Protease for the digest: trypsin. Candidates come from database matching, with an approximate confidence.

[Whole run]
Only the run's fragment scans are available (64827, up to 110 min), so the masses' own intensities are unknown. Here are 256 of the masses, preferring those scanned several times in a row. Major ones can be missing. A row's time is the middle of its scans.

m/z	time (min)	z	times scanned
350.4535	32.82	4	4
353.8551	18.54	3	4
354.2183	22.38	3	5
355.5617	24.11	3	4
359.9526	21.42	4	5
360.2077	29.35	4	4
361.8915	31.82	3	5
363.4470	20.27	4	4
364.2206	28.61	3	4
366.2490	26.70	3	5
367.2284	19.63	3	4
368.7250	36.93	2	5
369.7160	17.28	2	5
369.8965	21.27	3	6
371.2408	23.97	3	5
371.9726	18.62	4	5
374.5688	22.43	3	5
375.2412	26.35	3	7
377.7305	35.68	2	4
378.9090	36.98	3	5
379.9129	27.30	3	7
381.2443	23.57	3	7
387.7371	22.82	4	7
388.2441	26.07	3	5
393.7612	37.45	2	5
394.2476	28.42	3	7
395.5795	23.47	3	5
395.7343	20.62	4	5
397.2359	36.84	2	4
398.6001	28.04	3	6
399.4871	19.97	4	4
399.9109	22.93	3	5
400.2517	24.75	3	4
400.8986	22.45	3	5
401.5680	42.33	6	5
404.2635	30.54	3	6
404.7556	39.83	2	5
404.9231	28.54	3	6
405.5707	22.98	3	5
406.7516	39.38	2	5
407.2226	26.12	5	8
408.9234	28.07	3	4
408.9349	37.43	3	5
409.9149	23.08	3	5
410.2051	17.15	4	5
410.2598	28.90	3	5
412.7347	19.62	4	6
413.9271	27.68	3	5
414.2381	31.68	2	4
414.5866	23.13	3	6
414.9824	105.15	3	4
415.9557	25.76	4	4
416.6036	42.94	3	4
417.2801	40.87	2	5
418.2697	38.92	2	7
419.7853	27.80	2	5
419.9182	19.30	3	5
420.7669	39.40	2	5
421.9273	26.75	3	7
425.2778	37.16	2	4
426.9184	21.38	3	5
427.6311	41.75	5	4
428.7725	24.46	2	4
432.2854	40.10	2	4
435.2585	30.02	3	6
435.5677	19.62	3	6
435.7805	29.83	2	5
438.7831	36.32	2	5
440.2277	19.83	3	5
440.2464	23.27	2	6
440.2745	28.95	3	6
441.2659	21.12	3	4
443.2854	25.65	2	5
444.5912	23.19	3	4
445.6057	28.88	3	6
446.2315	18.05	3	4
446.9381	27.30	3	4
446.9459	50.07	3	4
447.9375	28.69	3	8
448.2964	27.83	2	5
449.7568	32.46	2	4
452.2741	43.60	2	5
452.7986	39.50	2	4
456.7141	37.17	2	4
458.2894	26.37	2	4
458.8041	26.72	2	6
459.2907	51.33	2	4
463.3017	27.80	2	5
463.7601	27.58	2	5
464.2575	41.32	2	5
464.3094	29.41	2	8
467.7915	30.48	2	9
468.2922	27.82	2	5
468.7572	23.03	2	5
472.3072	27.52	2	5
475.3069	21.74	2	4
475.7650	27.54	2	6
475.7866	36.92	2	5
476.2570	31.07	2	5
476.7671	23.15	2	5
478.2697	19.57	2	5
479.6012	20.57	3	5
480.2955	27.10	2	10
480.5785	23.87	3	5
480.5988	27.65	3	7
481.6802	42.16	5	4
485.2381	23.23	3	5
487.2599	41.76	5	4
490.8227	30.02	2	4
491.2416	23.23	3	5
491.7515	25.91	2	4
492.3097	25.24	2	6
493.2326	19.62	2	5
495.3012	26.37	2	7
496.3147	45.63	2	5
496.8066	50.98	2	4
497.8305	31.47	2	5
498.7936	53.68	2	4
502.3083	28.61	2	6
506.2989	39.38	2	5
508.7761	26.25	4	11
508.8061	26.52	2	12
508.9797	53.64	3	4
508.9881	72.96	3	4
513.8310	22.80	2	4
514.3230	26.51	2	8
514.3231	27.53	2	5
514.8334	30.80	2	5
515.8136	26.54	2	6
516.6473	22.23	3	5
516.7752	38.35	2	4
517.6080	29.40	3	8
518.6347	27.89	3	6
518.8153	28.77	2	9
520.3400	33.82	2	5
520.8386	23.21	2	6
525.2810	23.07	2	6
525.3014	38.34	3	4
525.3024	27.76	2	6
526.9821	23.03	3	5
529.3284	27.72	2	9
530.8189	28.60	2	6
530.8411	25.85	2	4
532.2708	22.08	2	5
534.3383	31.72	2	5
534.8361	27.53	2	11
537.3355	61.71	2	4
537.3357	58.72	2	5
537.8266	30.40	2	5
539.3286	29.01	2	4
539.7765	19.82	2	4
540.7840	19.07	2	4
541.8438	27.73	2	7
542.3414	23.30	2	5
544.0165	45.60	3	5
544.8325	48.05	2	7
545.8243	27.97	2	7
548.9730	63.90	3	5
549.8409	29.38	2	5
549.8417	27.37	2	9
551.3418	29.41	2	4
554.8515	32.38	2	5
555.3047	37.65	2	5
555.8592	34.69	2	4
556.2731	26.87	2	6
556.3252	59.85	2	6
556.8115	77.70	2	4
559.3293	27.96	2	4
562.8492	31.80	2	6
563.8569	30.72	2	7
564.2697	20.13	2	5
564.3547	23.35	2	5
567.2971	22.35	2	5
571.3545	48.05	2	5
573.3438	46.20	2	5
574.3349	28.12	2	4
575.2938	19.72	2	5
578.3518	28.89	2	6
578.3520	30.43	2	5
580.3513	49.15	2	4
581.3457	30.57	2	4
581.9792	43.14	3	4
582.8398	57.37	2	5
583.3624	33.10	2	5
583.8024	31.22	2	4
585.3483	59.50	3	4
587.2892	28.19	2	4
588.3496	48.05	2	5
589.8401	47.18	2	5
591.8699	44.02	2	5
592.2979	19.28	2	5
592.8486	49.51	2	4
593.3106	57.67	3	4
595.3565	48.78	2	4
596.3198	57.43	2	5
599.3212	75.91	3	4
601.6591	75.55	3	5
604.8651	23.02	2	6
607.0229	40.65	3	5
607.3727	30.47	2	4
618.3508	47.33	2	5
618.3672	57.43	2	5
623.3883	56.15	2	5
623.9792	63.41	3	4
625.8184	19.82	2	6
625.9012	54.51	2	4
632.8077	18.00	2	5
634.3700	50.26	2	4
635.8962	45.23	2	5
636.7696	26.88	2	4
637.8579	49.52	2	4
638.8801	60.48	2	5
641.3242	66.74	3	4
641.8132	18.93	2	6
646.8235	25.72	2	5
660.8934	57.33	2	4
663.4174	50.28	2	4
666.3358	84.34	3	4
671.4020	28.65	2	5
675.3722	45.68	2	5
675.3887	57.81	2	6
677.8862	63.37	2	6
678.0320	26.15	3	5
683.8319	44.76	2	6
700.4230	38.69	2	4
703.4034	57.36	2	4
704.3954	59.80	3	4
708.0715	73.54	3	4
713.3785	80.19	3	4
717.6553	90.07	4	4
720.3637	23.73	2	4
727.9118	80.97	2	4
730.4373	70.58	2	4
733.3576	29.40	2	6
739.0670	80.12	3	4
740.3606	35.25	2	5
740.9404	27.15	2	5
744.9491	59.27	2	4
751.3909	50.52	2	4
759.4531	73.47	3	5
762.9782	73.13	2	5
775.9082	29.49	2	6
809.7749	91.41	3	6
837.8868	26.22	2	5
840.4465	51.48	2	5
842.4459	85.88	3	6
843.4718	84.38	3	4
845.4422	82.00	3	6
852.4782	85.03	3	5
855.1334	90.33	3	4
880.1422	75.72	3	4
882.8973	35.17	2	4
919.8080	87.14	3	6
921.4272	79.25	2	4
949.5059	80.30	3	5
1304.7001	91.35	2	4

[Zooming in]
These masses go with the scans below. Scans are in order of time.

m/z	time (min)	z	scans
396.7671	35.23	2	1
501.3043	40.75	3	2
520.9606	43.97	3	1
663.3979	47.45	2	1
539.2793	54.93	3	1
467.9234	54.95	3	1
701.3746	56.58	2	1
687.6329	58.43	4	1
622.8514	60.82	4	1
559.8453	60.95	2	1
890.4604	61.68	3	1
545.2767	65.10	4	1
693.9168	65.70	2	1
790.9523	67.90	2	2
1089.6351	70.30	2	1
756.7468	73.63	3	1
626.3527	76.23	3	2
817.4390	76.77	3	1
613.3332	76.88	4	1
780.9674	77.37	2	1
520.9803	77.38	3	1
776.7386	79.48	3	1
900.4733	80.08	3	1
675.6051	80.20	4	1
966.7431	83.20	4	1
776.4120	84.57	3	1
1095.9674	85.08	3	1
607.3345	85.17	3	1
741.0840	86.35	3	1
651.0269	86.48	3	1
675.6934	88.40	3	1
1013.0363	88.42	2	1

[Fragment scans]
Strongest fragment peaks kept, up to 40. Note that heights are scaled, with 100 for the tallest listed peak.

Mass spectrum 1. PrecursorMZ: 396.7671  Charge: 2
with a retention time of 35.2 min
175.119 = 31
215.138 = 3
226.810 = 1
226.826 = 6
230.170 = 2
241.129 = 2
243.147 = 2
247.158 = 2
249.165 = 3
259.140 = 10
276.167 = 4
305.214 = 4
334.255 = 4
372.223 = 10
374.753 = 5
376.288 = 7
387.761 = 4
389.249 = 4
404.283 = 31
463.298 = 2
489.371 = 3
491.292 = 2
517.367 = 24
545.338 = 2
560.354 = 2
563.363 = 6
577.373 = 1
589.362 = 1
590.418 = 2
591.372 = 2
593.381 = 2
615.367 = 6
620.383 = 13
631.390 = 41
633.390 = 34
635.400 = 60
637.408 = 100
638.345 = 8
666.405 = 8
Call: no confident match

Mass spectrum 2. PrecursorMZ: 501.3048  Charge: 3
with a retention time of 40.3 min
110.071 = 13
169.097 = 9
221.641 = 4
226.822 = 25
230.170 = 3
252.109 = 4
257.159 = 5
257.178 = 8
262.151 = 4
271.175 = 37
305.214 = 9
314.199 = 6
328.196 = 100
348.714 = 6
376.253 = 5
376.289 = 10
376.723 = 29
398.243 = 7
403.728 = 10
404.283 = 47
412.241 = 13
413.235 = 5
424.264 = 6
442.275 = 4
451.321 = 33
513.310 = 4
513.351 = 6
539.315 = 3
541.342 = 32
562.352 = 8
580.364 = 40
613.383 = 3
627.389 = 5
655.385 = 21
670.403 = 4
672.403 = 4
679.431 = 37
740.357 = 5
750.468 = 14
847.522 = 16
Call: [+304.2071]-VHNPAVEK[+304.2071] (secure)
Peaks accounted for: {"110.071": "imm H", "169.097": "internal-PA", "252.109": "internal-HN", "271.175": "b2(2+)", "305.214": "whole tag", "328.196": "b3(2+)", "376.289": "a1", "376.723": "b4(2+)", "403.728": "b5-NH3(2+)", "404.283": "b1", "412.241": "b5(2+)", "424.264": "y5(2+)", "451.321": "y1", "513.351": "a2", "541.342": "b2", "562.352": "y2-H2O", "580.364": "y2", "627.389": "a3", "655.385": "b3", "679.431": "y3", "750.468": "y4", "847.522": "y5"}

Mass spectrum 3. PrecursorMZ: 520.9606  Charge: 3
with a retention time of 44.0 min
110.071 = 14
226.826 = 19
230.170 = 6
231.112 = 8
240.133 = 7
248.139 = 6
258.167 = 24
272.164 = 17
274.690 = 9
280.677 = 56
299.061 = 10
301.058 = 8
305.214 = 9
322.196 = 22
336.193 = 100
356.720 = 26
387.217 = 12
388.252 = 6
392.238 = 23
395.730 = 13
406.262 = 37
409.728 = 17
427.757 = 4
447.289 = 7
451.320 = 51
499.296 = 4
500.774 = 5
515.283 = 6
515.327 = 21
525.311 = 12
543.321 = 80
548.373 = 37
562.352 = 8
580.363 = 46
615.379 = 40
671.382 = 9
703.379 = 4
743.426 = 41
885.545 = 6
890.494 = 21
Call: [+304.2071]-THQFYEK[+304.2071] (secure)
Peaks accounted for: {"110.071": "imm H", "272.164": "b2(2+)", "305.214": "whole tag", "336.193": "b3(2+)", "406.262": "b1", "409.728": "b4(2+)", "451.320": "y1", "500.774": "y5-H2O(2+)", "515.283": "p-NH3(3+)", "515.327": "a2", "525.311": "b2-H2O", "543.321": "b2", "562.352": "y2-H2O", "580.363": "y2", "671.382": "b3", "743.426": "y3", "890.494": "y4"}

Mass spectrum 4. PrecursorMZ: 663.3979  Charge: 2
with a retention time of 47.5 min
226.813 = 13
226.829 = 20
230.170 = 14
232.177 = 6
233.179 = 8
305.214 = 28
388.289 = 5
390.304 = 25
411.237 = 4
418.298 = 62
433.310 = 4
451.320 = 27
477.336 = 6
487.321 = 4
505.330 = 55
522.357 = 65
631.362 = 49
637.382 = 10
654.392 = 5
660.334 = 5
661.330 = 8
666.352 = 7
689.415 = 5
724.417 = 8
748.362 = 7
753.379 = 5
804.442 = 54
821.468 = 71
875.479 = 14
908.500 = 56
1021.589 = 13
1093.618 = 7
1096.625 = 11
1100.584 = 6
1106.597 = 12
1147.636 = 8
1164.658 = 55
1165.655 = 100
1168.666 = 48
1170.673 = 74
Call: [+304.2071]-LSPSDAK[+304.2071] (secure)
Peaks accounted for: {"305.214": "whole tag", "390.304": "a1", "411.237": "y5(2+)", "418.298": "b1", "433.310": "y1-H2O", "451.320": "y1", "477.336": "a2", "487.321": "b2-H2O", "505.330": "b2", "522.357": "y2", "637.382": "y3", "654.392": "p-H2O(2+)", "689.415": "b4", "724.417": "y4", "804.442": "b5", "821.468": "y5", "875.479": "b6", "908.500": "y6"}

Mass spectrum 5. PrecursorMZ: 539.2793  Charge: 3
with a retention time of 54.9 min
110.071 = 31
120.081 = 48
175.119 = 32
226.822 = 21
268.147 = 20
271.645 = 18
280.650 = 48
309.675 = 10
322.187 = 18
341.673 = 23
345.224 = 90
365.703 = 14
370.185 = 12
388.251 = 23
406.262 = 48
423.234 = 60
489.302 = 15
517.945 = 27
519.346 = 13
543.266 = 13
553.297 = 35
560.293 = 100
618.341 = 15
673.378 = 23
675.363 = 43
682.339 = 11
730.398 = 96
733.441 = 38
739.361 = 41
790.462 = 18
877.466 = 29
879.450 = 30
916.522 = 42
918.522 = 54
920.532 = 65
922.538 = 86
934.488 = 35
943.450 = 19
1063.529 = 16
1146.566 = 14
Call: [+304.2071]-TM[+15.9949]EGFGIHTFR (secure)
Peaks accounted for: {"110.071": "imm H", "120.081": "imm F", "175.119": "y1", "271.645": "y4-H2O(2+)", "280.650": "y4(2+)", "322.187": "y2", "365.703": "y6(2+)", "406.262": "b1", "423.234": "y3", "489.302": "b2-CH4SO", "517.945": "p-CH4SO(3+)", "543.266": "y4-NH3", "553.297": "b2", "560.293": "y4", "618.341": "b3-CH4SO", "673.378": "y5", "675.363": "b4-CH4SO", "682.339": "b3", "730.398": "y6", "739.361": "b4", "877.466": "y7", "879.450": "b6-CH4SO", "934.488": "y8", "943.450": "b6", "1063.529": "y9", "1146.566": "y10-CH4SO"}

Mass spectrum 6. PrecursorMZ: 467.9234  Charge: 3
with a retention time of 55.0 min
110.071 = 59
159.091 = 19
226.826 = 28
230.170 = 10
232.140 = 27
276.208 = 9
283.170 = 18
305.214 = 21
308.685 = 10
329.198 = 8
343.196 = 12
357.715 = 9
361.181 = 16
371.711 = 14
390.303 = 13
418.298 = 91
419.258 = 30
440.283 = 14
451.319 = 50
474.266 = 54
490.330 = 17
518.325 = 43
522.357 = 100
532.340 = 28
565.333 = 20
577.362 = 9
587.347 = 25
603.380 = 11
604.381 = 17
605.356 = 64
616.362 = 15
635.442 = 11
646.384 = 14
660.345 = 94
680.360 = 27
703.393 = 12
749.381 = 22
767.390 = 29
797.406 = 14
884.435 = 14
Call: [+304.2071]-GGVSHWLEGR (secure)
Peaks accounted for: {"110.071": "imm H", "159.091": "imm W", "232.140": "y2", "305.214": "whole tag", "361.181": "y3", "371.711": "b5(2+)", "419.258": "b2", "474.266": "y4", "490.330": "a3", "518.325": "b3", "577.362": "a4", "587.347": "b4-H2O", "605.356": "b4", "660.345": "y5", "797.406": "y6", "884.435": "y7"}

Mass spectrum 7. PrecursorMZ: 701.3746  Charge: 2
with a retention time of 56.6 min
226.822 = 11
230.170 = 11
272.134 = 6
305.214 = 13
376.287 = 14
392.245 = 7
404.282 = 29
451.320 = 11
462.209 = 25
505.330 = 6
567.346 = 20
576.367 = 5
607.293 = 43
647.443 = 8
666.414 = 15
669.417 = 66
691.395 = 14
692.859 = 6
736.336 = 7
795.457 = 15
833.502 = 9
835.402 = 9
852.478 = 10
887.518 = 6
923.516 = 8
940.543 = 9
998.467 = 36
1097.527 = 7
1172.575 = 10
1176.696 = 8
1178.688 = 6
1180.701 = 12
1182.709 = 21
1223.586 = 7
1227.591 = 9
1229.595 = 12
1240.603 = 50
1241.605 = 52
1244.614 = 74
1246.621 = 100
Call: [+304.2071]-VYVEGAW[+3.9949]NR (probable)
Peaks accounted for: {"272.134": "y2-NH3", "305.214": "whole tag", "376.287": "a1", "404.282": "b1", "462.209": "y3-NH3", "567.346": "b2", "607.293": "y5", "666.414": "b3", "692.859": "p-NH3(2+)", "736.336": "y6", "795.457": "b4", "835.402": "y7", "852.478": "b5", "923.516": "b6", "998.467": "y8"}

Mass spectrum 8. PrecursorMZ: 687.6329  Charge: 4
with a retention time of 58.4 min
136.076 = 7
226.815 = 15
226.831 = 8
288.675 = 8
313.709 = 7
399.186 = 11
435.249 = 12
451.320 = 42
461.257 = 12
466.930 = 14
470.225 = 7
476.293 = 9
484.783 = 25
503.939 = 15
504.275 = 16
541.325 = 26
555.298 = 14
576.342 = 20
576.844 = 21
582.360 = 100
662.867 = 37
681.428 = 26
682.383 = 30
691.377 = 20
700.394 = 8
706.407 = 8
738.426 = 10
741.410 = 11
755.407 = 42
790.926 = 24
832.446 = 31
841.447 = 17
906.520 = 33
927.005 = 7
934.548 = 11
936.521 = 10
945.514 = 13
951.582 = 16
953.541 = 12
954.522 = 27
Call: [+304.2071]-RN[+0.9840]GHVVIAGDGQATLGNTVMK[+304.2071] (secure)
Peaks accounted for: {"288.675": "b2(2+)", "435.249": "b5(2+)", "451.320": "y1", "461.257": "b11(3+)", "484.783": "b6(2+)", "503.939": "b12(3+)", "504.275": "b12(3+) iso1", "541.325": "b7(2+)", "576.342": "b2", "576.844": "b8(2+)", "582.360": "y2", "662.867": "b10(2+)", "681.428": "y3", "691.377": "b11(2+)", "755.407": "b12(2+)", "790.926": "b13(2+)", "832.446": "b14-H2O(2+)", "841.447": "b14(2+)", "936.521": "y6-NH3", "953.541": "y6"}

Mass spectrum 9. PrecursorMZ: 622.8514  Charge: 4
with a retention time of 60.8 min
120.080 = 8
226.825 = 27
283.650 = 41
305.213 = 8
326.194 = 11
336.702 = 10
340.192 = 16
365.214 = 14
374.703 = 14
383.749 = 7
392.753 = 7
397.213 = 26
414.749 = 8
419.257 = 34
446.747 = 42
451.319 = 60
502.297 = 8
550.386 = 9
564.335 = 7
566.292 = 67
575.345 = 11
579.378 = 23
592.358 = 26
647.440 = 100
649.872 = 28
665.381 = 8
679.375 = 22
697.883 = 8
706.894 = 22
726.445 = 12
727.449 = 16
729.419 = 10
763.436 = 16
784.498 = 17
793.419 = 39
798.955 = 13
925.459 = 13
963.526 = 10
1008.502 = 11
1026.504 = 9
Call: [+304.2071]-NM[+15.9949]INVALNN[+0.9840]GTLQHPVK[+304.2071] (probable)
Peaks accounted for: {"305.213": "whole tag", "392.753": "y4(2+)", "419.257": "b1", "451.319": "y1", "502.297": "b2-CH4SO", "550.386": "y2", "566.292": "b2", "592.358": "y8(2+)", "647.440": "y3", "649.872": "y9(2+)", "679.375": "b3", "697.883": "y10-H2O(2+)", "706.894": "y10(2+)", "729.419": "b4-CH4SO", "763.436": "y11(2+)", "784.498": "y4", "793.419": "b4", "798.955": "y12(2+)", "963.526": "b6"}

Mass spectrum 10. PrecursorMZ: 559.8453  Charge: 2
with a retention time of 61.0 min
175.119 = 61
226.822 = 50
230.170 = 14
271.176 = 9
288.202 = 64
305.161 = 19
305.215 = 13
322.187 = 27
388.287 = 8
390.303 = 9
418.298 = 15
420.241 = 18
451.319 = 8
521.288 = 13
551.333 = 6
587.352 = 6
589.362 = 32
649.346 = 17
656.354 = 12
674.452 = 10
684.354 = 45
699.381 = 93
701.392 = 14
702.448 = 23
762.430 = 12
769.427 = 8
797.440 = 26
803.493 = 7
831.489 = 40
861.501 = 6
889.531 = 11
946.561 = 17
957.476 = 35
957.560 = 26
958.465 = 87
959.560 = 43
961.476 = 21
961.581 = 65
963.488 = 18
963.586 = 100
Call: [+304.2071]-INGIELR (probable)
Peaks accounted for: {"175.119": "y1", "271.176": "y2-NH3", "288.202": "y2", "305.215": "whole tag", "390.303": "a1", "418.298": "b1", "551.333": "p-NH3(2+)", "587.352": "y5", "589.362": "b3", "674.452": "a4", "701.392": "y6", "702.448": "b4", "803.493": "a5", "831.489": "b5"}

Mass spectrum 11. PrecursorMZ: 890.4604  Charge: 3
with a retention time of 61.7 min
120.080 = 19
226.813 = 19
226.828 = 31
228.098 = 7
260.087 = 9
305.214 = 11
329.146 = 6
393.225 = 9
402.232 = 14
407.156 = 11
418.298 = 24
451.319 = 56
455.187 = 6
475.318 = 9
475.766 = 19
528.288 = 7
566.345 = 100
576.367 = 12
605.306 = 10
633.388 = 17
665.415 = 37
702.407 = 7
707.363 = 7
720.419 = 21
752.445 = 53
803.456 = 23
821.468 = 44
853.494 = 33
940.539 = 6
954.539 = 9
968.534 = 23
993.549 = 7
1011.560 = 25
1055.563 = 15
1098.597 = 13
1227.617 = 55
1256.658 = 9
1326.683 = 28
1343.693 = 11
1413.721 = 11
Call: [+304.2071]-LGTGSTFSGDVSGTSGTTSVDK[+304.2071] (secure)
Peaks accounted for: {"120.080": "imm F", "260.087": "internal-SGD", "305.214": "whole tag", "407.156": "internal-FSGD", "418.298": "b1", "451.319": "y1", "475.318": "b2", "566.345": "y2", "576.367": "b3", "633.388": "b4", "665.415": "y3", "702.407": "b5-H2O", "720.419": "b5", "752.445": "y4", "803.456": "b6-H2O", "821.468": "b6", "853.494": "y5", "940.539": "a7", "954.539": "y6", "968.534": "b7", "993.549": "y7-H2O", "1011.560": "y7", "1055.563": "b8", "1098.597": "y8", "1227.617": "b10", "1256.658": "y10", "1326.683": "b11", "1343.693": "y11", "1413.721": "b12"}

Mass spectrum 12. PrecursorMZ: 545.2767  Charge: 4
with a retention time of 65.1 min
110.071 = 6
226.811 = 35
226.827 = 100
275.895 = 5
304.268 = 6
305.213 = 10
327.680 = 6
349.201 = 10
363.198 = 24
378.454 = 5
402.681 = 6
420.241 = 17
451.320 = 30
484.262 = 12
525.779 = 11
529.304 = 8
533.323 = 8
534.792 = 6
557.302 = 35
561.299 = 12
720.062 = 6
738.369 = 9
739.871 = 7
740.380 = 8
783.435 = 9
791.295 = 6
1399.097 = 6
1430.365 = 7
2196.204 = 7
Call: not identified

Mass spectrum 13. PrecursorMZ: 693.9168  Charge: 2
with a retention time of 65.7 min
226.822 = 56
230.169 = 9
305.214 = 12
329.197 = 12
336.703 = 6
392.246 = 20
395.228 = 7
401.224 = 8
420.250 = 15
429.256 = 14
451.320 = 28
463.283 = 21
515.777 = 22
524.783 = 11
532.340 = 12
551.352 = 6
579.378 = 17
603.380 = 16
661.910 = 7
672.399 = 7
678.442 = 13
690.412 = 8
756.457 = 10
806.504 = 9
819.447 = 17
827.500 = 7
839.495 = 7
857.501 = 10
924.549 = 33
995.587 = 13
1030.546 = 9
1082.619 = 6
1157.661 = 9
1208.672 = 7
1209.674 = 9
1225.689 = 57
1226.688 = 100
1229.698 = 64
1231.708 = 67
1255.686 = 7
Call: [+304.2071]-SAPPVTLLER (secure)
Peaks accounted for: {"305.214": "whole tag", "392.246": "b1", "463.283": "b2", "532.340": "a3", "756.457": "b5", "827.500": "y7", "839.495": "b6-H2O", "857.501": "b6", "924.549": "y8", "995.587": "y9"}
Likely co-fragmented peptide: [+304.2071]-GVAASEQTLIQVQK[+304.2071] (3+, m/z 694.08): y1 451.320, y2 579.378, b4 603.380, y3 678.442, b5 690.412, y4 806.504, b6 819.447

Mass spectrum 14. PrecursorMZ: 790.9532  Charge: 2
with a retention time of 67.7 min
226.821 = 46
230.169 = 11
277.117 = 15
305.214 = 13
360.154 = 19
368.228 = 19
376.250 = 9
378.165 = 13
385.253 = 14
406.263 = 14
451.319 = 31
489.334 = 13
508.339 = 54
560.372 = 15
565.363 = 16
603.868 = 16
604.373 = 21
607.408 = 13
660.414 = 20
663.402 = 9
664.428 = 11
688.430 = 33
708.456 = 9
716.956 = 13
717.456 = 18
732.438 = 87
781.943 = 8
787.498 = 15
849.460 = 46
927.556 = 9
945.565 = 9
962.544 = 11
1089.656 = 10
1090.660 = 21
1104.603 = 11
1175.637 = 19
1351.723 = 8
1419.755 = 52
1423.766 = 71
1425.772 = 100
Call: [+304.2071]-TASVADIYAPIR (secure)
Peaks accounted for: {"305.214": "whole tag", "368.228": "y3-NH3", "385.253": "y3", "406.263": "b1", "663.402": "b4", "732.438": "y6", "781.943": "p-H2O(2+)", "849.460": "b6", "962.544": "b7", "1104.603": "y10", "1175.637": "y11"}
Likely co-fragmented peptide: [+304.2071]-AIAQVGTISANSDETVGK[+304.2071] (3+, m/z 790.44): y1 451.319, b2 489.334, y2 508.339, b3 560.372, y3 607.408, b4 688.430, y4 708.456, b5 787.498, b7 945.565

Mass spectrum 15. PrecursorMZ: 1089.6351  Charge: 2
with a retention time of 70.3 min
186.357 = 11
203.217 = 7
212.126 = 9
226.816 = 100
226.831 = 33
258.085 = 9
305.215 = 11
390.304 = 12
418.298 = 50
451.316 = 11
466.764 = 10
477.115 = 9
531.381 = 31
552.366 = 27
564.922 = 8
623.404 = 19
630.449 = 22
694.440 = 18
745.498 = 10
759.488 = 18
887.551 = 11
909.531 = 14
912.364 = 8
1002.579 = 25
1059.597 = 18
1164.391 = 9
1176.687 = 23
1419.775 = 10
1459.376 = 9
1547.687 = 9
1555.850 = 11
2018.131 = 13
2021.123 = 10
Call: [+304.2071]-IIVEGAN[+0.9840]GPITNAATK[+304.2071] (secure)
Peaks accounted for: {"305.215": "whole tag", "390.304": "a1", "418.298": "b1", "451.316": "y1", "531.381": "b2", "552.366": "y2", "623.404": "y3", "630.449": "b3", "694.440": "y4", "759.488": "b4", "887.551": "b6", "909.531": "y6", "1002.579": "b7", "1059.597": "b8", "1176.687": "y9", "1419.775": "y12", "1555.850": "b13"}

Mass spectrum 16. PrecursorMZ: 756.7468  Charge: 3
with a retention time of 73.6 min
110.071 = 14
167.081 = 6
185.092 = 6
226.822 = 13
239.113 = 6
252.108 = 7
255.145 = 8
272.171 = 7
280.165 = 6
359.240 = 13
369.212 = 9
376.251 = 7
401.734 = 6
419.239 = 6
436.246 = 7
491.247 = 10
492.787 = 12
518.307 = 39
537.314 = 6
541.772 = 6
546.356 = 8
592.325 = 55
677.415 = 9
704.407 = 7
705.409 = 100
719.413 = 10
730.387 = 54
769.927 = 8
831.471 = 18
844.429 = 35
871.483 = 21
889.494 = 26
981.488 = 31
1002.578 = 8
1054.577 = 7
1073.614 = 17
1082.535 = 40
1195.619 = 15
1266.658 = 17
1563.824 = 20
Call: [+304.2071]-ASEIPSIAITHNPDVFPR (secure)
Peaks accounted for: {"110.071": "imm H", "167.081": "internal-PS-H2O", "185.092": "internal-PS", "239.113": "internal-TH", "252.108": "internal-HN", "255.145": "y2-NH3", "272.171": "y2", "369.212": "internal-PSIA", "376.251": "b1", "419.239": "y3", "491.247": "y8(2+)", "518.307": "y4", "541.772": "y9(2+)", "592.325": "b3", "677.415": "a4", "705.409": "b4", "730.387": "y6", "769.927": "b12(2+)", "844.429": "y7", "871.483": "b6-H2O", "889.494": "b6", "981.488": "y8", "1002.578": "b7", "1073.614": "b8", "1082.535": "y9", "1195.619": "y10", "1266.658": "y11", "1563.824": "y14"}

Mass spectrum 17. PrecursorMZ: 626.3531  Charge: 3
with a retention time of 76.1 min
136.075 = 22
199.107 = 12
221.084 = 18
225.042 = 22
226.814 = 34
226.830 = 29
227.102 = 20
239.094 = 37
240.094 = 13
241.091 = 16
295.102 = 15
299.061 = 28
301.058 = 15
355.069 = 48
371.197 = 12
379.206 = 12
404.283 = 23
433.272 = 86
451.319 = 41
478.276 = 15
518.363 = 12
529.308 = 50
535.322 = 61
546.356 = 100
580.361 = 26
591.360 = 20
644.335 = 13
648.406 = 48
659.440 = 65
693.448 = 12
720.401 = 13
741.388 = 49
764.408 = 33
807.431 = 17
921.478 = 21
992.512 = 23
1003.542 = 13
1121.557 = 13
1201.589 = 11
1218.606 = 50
Call: [+304.2071]-QILPEANSQ[+0.9840]IVGFR (secure)
Peaks accounted for: {"379.206": "y3", "433.272": "b1", "478.276": "y4", "518.363": "a2", "546.356": "b2", "591.360": "y5", "659.440": "b3", "720.401": "y6", "807.431": "y7", "921.478": "y8", "992.512": "y9", "1121.557": "y10", "1201.589": "y11-NH3", "1218.606": "y11"}

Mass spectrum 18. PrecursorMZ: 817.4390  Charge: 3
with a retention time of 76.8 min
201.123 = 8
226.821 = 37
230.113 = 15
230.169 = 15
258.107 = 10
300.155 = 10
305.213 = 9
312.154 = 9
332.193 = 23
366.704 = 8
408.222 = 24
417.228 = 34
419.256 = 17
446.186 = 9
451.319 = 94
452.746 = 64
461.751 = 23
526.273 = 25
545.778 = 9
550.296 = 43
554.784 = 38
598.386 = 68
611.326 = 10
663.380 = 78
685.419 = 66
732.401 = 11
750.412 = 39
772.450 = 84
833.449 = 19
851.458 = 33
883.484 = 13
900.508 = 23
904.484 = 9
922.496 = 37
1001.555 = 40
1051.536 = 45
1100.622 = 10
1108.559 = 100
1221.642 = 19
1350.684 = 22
Call: [+304.2071]-NMISTAEGIEVTQSSFK[+304.2071] (secure)
Peaks accounted for: {"201.123": "internal-IS", "230.113": "internal-TQ", "258.107": "internal-AEG", "300.155": "internal-EGI", "305.213": "whole tag", "419.256": "b1", "451.319": "y1", "550.296": "b2", "598.386": "y2", "663.380": "b3", "685.419": "y3", "732.401": "b4-H2O", "750.412": "b4", "772.450": "y4", "833.449": "b5-H2O", "851.458": "b5", "883.484": "y5-NH3", "900.508": "y5", "904.484": "b6-H2O", "922.496": "b6", "1001.555": "y6", "1051.536": "b7", "1100.622": "y7", "1108.559": "b8", "1221.642": "b9", "1350.684": "b10"}

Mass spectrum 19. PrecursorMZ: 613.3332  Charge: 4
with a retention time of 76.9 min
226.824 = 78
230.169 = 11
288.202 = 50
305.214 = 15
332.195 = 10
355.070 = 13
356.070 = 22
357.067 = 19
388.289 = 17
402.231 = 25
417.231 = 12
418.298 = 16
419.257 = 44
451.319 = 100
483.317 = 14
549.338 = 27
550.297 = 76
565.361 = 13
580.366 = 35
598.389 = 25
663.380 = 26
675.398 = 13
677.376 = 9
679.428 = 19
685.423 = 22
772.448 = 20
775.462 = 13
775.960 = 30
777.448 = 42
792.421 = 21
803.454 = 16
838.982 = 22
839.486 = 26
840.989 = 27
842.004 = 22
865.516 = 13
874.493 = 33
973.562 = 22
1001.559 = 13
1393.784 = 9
Same neutral mass as scan 18, in a different charge state and at about the same time. Shared peaks include scan 18's b1, b2, b3, y1, y2, y3, y4 and y6.
Call: [+304.2071]-NMISTAEGIEVTQSSFK[+304.2071] (secure)
Peaks accounted for: {"305.214": "whole tag", "419.257": "b1", "451.319": "y1", "550.297": "b2", "598.389": "y2", "663.380": "b3", "685.423": "y3", "772.448": "y4", "1001.559": "y6"}

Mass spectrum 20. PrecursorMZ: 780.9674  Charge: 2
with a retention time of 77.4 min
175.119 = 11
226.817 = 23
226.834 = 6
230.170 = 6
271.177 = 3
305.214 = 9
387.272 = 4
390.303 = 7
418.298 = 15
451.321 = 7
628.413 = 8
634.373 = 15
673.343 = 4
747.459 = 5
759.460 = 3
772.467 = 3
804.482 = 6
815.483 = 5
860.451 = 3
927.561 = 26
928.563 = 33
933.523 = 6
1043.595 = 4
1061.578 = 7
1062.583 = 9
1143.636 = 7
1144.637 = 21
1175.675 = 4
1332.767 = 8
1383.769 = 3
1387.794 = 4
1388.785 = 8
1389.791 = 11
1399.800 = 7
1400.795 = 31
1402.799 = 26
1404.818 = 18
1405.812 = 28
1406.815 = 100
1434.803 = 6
Call: [+304.2071]-ITDLGEQIVIR (secure)
Peaks accounted for: {"175.119": "y1", "271.177": "y2-NH3", "305.214": "whole tag", "387.272": "y3", "390.303": "a1", "418.298": "b1", "628.413": "y5", "634.373": "b3", "747.459": "b4", "804.482": "b5", "927.561": "y8", "933.523": "b6", "1061.578": "b7", "1143.636": "y10"}

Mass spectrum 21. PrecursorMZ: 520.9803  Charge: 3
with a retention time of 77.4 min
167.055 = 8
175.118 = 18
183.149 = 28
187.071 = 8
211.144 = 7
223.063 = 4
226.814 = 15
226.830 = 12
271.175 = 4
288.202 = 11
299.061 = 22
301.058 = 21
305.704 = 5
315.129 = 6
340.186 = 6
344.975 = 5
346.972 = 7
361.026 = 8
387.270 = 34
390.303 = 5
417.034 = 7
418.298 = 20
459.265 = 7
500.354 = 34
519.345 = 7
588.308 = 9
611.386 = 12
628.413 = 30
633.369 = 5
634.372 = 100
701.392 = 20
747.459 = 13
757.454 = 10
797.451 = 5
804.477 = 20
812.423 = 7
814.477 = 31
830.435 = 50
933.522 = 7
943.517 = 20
Same neutral mass as scan 20, at another charge and at about the same time. Recurring here: scan 20's b1, b3, b4, b5, b6, y1, y3 and y5.
Call: [+304.2071]-ITDLGEQIVIR (secure)
Peaks accounted for: {"175.118": "y1", "187.071": "internal-GE", "271.175": "y2-NH3", "288.202": "y2", "315.129": "internal-GEQ", "387.270": "y3", "390.303": "a1", "418.298": "b1", "500.354": "y4", "519.345": "b2", "611.386": "y5-NH3", "628.413": "y5", "634.372": "b3", "747.459": "b4", "757.454": "y6", "797.451": "y7-NH3", "804.477": "b5", "814.477": "y7", "933.522": "b6"}

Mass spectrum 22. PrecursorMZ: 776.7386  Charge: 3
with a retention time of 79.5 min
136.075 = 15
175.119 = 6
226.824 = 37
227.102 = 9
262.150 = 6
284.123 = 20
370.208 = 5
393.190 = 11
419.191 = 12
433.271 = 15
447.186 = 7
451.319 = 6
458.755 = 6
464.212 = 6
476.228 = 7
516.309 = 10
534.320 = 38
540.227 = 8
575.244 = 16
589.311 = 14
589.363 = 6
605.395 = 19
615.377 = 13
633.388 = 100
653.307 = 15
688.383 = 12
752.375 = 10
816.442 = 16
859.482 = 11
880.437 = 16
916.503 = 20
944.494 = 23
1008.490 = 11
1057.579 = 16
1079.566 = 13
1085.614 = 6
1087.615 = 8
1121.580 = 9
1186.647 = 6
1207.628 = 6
Call: [+304.2071]-QTVPEGYQLQQVLM[+15.9949]MSR (probable); else [+304.2071]-QTVPEGYQLQQVLMM[+15.9949]SR (outside chance)
Fragments explained for the leading candidate: {"136.075": "imm Y", "175.119": "y1", "227.102": "internal-PE", "262.150": "y2", "284.123": "internal-PEG", "370.208": "internal-QLQ", "393.190": "y3", "433.271": "b1", "447.186": "internal-PEGY", "476.228": "y4-CH4SO", "516.309": "b2-H2O", "534.320": "b2", "540.227": "y4", "575.244": "internal-PEGYQ", "589.311": "y5-CH4SO", "605.395": "a3", "615.377": "b3-H2O", "633.388": "b3", "653.307": "y5", "688.383": "y6-CH4SO", "752.375": "y6", "816.442": "y7-CH4SO", "859.482": "b5", "880.437": "y7", "916.503": "b6", "944.494": "y8-CH4SO", "1008.490": "y8", "1057.579": "y9-CH4SO", "1079.566": "b7", "1121.580": "y9", "1207.628": "b8"}

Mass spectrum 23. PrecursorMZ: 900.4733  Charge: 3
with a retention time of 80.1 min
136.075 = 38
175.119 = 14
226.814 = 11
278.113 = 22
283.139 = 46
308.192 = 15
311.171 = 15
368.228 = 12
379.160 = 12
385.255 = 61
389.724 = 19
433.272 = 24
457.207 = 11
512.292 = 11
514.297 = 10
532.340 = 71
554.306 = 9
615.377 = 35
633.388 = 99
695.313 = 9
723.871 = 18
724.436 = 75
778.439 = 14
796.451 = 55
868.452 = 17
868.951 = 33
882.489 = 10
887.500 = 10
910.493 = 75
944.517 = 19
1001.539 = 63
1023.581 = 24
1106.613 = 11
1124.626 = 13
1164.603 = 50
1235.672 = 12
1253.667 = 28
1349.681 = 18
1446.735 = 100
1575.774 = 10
Call: [+304.2071]-GAVTYNLTEPGQYGGYPLEPLR (secure)
Peaks accounted for: {"136.075": "imm Y", "175.119": "y1", "278.113": "internal-YN", "283.139": "internal-PGQ", "368.228": "y3-NH3", "379.160": "internal-TYN", "385.255": "y3", "433.272": "b2", "514.297": "y4", "532.340": "b3", "615.377": "b4-H2O", "633.388": "b4", "723.871": "y13(2+)", "724.436": "y6", "778.439": "b5-H2O", "796.451": "b5", "887.500": "y7", "910.493": "b6", "944.517": "y8", "1001.539": "y9", "1023.581": "b7", "1106.613": "b8-H2O", "1124.626": "b8", "1164.603": "y10", "1253.667": "b9", "1349.681": "y12", "1446.735": "y13", "1575.774": "y14"}

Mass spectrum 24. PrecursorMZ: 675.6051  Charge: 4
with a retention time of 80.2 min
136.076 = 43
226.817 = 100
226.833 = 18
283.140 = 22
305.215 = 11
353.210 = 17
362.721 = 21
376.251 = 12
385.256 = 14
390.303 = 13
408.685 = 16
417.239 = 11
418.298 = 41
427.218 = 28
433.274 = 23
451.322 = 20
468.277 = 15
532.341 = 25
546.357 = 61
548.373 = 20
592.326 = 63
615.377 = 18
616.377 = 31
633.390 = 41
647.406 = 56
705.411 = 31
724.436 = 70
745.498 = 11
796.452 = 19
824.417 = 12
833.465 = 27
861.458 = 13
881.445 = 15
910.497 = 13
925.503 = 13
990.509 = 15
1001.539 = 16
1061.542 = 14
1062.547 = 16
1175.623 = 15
The same neutral mass as scan 23, in a different charge state and at about the same time. Shared peaks include that scan's b2, b3, b4, b5, b6, y3, y6 and y9.
Call: [+304.2071]-GAVTYNLTEPGQYGGYPLEPLR (probable)
Peaks accounted for: {"136.076": "imm Y", "283.140": "internal-PGQ", "305.215": "whole tag", "362.721": "y6(2+)", "385.256": "y3", "433.274": "b2", "532.341": "b3", "615.377": "b4-H2O", "633.390": "b4", "724.436": "y6", "796.452": "b5", "910.497": "b6", "1001.539": "y9"}
Likely co-fragmented peptide: [+304.2071]-ATDIQLAENM[+15.9949]GITGLR (3+, m/z 675.03): b3 592.326, y6 616.377, b4 705.411, b5 833.465

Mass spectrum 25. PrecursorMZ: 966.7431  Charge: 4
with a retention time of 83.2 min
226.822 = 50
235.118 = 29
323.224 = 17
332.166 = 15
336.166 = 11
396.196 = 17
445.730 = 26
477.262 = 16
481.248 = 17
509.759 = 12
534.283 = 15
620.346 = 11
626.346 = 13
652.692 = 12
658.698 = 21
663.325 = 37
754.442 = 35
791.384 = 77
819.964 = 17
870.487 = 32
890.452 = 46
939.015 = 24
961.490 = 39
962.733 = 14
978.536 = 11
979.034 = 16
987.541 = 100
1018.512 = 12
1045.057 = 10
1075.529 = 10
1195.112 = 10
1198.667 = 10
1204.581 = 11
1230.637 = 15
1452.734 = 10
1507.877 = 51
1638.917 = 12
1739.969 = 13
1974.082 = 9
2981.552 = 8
Call: none found

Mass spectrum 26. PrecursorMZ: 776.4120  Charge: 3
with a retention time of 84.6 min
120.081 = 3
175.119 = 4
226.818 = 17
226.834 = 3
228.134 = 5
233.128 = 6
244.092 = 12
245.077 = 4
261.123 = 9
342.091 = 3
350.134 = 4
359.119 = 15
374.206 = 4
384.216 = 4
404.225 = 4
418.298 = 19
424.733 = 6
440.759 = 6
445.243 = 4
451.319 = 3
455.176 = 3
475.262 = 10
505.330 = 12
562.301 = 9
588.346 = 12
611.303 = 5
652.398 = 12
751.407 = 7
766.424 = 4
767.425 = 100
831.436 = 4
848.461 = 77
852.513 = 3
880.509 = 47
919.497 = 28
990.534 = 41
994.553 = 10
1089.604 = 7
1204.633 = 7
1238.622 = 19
Call: [+304.2071]-LSFDINEDVAAPYIATGAR (secure)
Peaks accounted for: {"120.081": "imm F", "175.119": "y1", "228.134": "internal-IN", "233.128": "internal-PY-CO", "244.092": "internal-NE", "245.077": "internal-ED", "261.123": "internal-PY", "350.134": "internal-SFD", "359.119": "internal-NED", "374.206": "internal-PYI", "404.225": "y4", "418.298": "b1", "424.733": "y8(2+)", "445.243": "internal-APYI", "475.262": "y5", "505.330": "b2", "588.346": "y6", "652.398": "b3", "751.407": "y7", "767.425": "b4", "831.436": "y8-NH3", "848.461": "y8", "852.513": "a5", "880.509": "b5", "919.497": "y9", "990.534": "y10", "994.553": "b6", "1089.604": "y11", "1204.633": "y12", "1238.622": "b8"}

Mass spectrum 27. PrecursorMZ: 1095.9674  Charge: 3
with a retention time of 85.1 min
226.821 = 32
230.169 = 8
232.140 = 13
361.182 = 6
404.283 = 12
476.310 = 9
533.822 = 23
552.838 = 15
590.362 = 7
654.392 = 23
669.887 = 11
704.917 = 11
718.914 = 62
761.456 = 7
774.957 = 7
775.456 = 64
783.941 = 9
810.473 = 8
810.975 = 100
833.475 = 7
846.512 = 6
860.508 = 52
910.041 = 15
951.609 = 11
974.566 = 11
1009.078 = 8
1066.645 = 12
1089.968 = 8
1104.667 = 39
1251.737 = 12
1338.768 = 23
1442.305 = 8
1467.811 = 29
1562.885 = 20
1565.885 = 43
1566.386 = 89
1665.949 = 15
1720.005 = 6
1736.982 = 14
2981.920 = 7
Call: [+304.2071]-VK[+304.2071]DDLQELAVVESFPTK[+304.2071]IEGR (secure)
Peaks accounted for: {"232.140": "y2", "361.182": "y3", "404.283": "b1", "476.310": "b3(2+)", "533.822": "b4(2+)", "552.838": "y7(2+)", "590.362": "b5(2+)", "654.392": "b6(2+)", "669.887": "y9(2+)", "718.914": "b7(2+)", "775.456": "b8(2+)", "783.941": "y11(2+)", "810.975": "b9(2+)", "833.475": "y12(2+)", "860.508": "b10(2+)", "910.041": "b11(2+)", "951.609": "b3", "974.566": "b12(2+)", "1009.078": "b13-H2O(2+)", "1066.645": "b4", "1089.968": "p-H2O(3+)", "1104.667": "y7", "1251.737": "y8", "1338.768": "y9", "1467.811": "y10", "1665.949": "y12", "1720.005": "b10", "1736.982": "y13"}

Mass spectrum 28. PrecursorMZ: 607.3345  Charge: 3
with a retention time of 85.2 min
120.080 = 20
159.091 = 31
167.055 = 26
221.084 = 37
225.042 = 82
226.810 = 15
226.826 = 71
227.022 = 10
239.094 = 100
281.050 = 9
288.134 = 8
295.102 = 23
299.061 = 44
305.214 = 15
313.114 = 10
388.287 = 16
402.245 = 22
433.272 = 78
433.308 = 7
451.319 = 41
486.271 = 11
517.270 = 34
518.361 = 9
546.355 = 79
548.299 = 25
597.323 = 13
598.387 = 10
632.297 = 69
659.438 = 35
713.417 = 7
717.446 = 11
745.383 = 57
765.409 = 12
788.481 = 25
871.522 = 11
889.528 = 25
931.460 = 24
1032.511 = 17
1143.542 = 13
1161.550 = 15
Call: [+304.2071]-QILETWIDDQVR (secure)
Peaks accounted for: {"159.091": "imm W", "288.134": "internal-TW", "305.214": "whole tag", "402.245": "y3", "433.272": "b1", "517.270": "y4", "518.361": "a2", "546.355": "b2", "632.297": "y5", "659.438": "b3", "745.383": "y6", "788.481": "b4", "871.522": "b5-H2O", "889.528": "b5", "931.460": "y7", "1032.511": "y8", "1143.542": "y9-H2O", "1161.550": "y9"}

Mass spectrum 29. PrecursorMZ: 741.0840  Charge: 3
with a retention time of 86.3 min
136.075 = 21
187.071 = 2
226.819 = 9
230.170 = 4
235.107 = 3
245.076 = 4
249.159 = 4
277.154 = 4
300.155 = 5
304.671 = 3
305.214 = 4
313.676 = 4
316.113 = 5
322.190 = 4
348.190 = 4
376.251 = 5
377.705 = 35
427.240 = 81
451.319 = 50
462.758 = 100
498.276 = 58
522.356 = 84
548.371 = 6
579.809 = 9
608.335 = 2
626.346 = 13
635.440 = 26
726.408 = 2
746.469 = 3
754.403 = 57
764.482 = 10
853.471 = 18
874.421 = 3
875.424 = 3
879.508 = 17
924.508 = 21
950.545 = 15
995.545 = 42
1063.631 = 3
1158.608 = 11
Call: [+304.2071]-ASYQVAAYLADEIAK[+304.2071] (secure)
Peaks accounted for: {"136.075": "imm Y", "187.071": "internal-AD", "235.107": "internal-AY", "245.076": "internal-DE", "249.159": "internal-YL-CO", "277.154": "internal-YL", "300.155": "internal-LAD", "305.214": "whole tag", "316.113": "internal-ADE", "348.190": "internal-AYL", "376.251": "b1", "451.319": "y1", "522.356": "y2", "608.335": "b3-H2O", "626.346": "b3", "635.440": "y3", "726.408": "a4", "746.469": "y4-H2O", "754.403": "b4", "764.482": "y4", "853.471": "b5", "879.508": "y5", "924.508": "b6", "950.545": "y6", "995.545": "b7", "1063.631": "y7", "1158.608": "b8"}

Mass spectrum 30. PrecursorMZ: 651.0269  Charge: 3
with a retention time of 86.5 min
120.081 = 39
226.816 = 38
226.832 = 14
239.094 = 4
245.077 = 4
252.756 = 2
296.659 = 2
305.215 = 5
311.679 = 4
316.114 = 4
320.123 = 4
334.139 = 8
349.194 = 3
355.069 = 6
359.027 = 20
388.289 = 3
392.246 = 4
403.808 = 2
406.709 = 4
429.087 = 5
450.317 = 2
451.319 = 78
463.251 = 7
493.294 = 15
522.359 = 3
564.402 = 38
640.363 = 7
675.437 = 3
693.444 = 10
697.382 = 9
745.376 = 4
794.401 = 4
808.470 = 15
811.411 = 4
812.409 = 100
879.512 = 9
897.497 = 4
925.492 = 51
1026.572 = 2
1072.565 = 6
Call: [+304.2071]-STFGDLFADQ[+0.9840]LK[+304.2071] (secure)
Peaks accounted for: {"120.081": "imm F", "245.077": "internal-DQ[+0.9840]", "305.215": "whole tag", "316.114": "internal-ADQ[+0.9840]", "320.123": "internal-FGD", "334.139": "internal-FAD", "392.246": "b1", "451.319": "y1", "493.294": "b2", "564.402": "y2", "640.363": "b3", "675.437": "y3-H2O", "693.444": "y3", "697.382": "b4", "794.401": "b5-H2O", "808.470": "y4", "812.409": "b5", "879.512": "y5", "897.497": "a6", "925.492": "b6", "1026.572": "y6", "1072.565": "b7"}

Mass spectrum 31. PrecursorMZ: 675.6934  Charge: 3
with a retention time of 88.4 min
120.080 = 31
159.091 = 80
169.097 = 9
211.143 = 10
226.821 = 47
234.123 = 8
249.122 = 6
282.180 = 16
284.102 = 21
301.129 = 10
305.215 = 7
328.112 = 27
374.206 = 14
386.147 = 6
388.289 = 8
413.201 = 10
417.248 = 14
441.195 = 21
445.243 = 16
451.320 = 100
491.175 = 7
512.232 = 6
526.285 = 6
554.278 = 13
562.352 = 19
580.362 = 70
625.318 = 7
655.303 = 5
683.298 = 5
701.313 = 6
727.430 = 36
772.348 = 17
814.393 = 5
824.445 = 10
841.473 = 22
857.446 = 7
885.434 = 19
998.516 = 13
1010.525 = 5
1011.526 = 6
Call: APLYPDDILWNFEK[+304.2071] (secure)
Peaks accounted for: {"120.080": "imm F", "159.091": "imm W", "169.097": "b2", "211.143": "internal-PL", "282.180": "b3", "301.129": "internal-WN", "305.215": "whole tag", "328.112": "internal-PDD", "374.206": "internal-PLY", "417.248": "a4", "441.195": "internal-PDDI", "445.243": "b4", "451.320": "y1", "491.175": "internal-YPDD", "554.278": "internal-PDDIL", "562.352": "y2-H2O", "580.362": "y2", "701.313": "internal-PLYPDD", "727.430": "y3", "772.348": "b7", "824.445": "y4-NH3", "841.473": "y4", "885.434": "b8", "998.516": "b9", "1010.525": "y5-NH3", "1011.526": "y5-NH3 iso1"}

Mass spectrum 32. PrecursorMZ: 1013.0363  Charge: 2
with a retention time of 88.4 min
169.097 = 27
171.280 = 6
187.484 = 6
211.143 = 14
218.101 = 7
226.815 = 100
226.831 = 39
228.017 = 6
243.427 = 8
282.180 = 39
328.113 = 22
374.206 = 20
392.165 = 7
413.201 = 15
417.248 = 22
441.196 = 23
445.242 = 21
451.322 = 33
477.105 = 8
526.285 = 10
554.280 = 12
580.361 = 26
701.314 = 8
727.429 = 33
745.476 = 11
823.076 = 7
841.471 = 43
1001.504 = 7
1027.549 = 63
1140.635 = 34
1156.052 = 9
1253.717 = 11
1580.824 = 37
Same neutral mass as scan 31, at another charge and at about the same time. The peaks in common include that scan's b2, b3, b4, y1, y2, y3 and y4.
Call: APLYPDDILWNFEK[+304.2071] (secure)
Peaks accounted for: {"169.097": "b2", "211.143": "internal-PL", "282.180": "b3", "328.113": "internal-PDD", "374.206": "internal-PLY", "417.248": "a4", "441.196": "internal-PDDI", "445.242": "b4", "451.322": "y1", "554.280": "internal-PDDIL", "580.361": "y2", "701.314": "internal-PLYPDD", "727.429": "y3", "841.471": "y4", "1027.549": "y5", "1140.635": "y6", "1253.717": "y7", "1580.824": "y10"}

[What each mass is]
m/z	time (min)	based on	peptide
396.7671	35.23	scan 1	unassigned
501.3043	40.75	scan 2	[+304.2071]-VHNPAVEK[+304.2071]
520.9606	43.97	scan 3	[+304.2071]-THQFYEK[+304.2071]
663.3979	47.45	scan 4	[+304.2071]-LSPSDAK[+304.2071]
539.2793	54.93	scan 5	[+304.2071]-TM[+15.9949]EGFGIHTFR
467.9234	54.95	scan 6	[+304.2071]-GGVSHWLEGR
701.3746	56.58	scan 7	[+304.2071]-VYVEGAW[+3.9949]NR
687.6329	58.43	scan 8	[+304.2071]-RN[+0.9840]GHVVIAGDGQATLGNTVMK[+304.2071]
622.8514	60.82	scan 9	[+304.2071]-NM[+15.9949]INVALNN[+0.9840]GTLQHPVK[+304.2071]
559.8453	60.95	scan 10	[+304.2071]-INGIELR
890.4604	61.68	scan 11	[+304.2071]-LGTGSTFSGDVSGTSGTTSVDK[+304.2071]
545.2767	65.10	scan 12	unassigned
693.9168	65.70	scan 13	[+304.2071]-SAPPVTLLER
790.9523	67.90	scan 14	[+304.2071]-TASVADIYAPIR
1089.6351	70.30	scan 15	[+304.2071]-IIVEGAN[+0.9840]GPITNAATK[+304.2071]
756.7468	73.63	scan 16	[+304.2071]-ASEIPSIAITHNPDVFPR
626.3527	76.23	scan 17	[+304.2071]-QILPEANSQ[+0.9840]IVGFR
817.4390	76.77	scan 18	[+304.2071]-NMISTAEGIEVTQSSFK[+304.2071]
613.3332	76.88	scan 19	[+304.2071]-NMISTAEGIEVTQSSFK[+304.2071]
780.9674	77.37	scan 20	[+304.2071]-ITDLGEQIVIR
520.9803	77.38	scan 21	[+304.2071]-ITDLGEQIVIR
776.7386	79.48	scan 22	[+304.2071]-QTVPEGYQLQQVLM[+15.9949]MSR (site uncertain)
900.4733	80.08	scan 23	[+304.2071]-GAVTYNLTEPGQYGGYPLEPLR
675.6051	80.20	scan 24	[+304.2071]-GAVTYNLTEPGQYGGYPLEPLR
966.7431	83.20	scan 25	unassigned
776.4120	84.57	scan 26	[+304.2071]-LSFDINEDVAAPYIATGAR
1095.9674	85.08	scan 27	[+304.2071]-VK[+304.2071]DDLQELAVVESFPTK[+304.2071]IEGR
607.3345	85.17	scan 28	[+304.2071]-QILETWIDDQVR
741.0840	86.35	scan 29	[+304.2071]-ASYQVAAYLADEIAK[+304.2071]
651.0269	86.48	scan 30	[+304.2071]-STFGDLFADQ[+0.9840]LK[+304.2071]
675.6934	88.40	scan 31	APLYPDDILWNFEK[+304.2071]
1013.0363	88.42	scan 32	APLYPDDILWNFEK[+304.2071]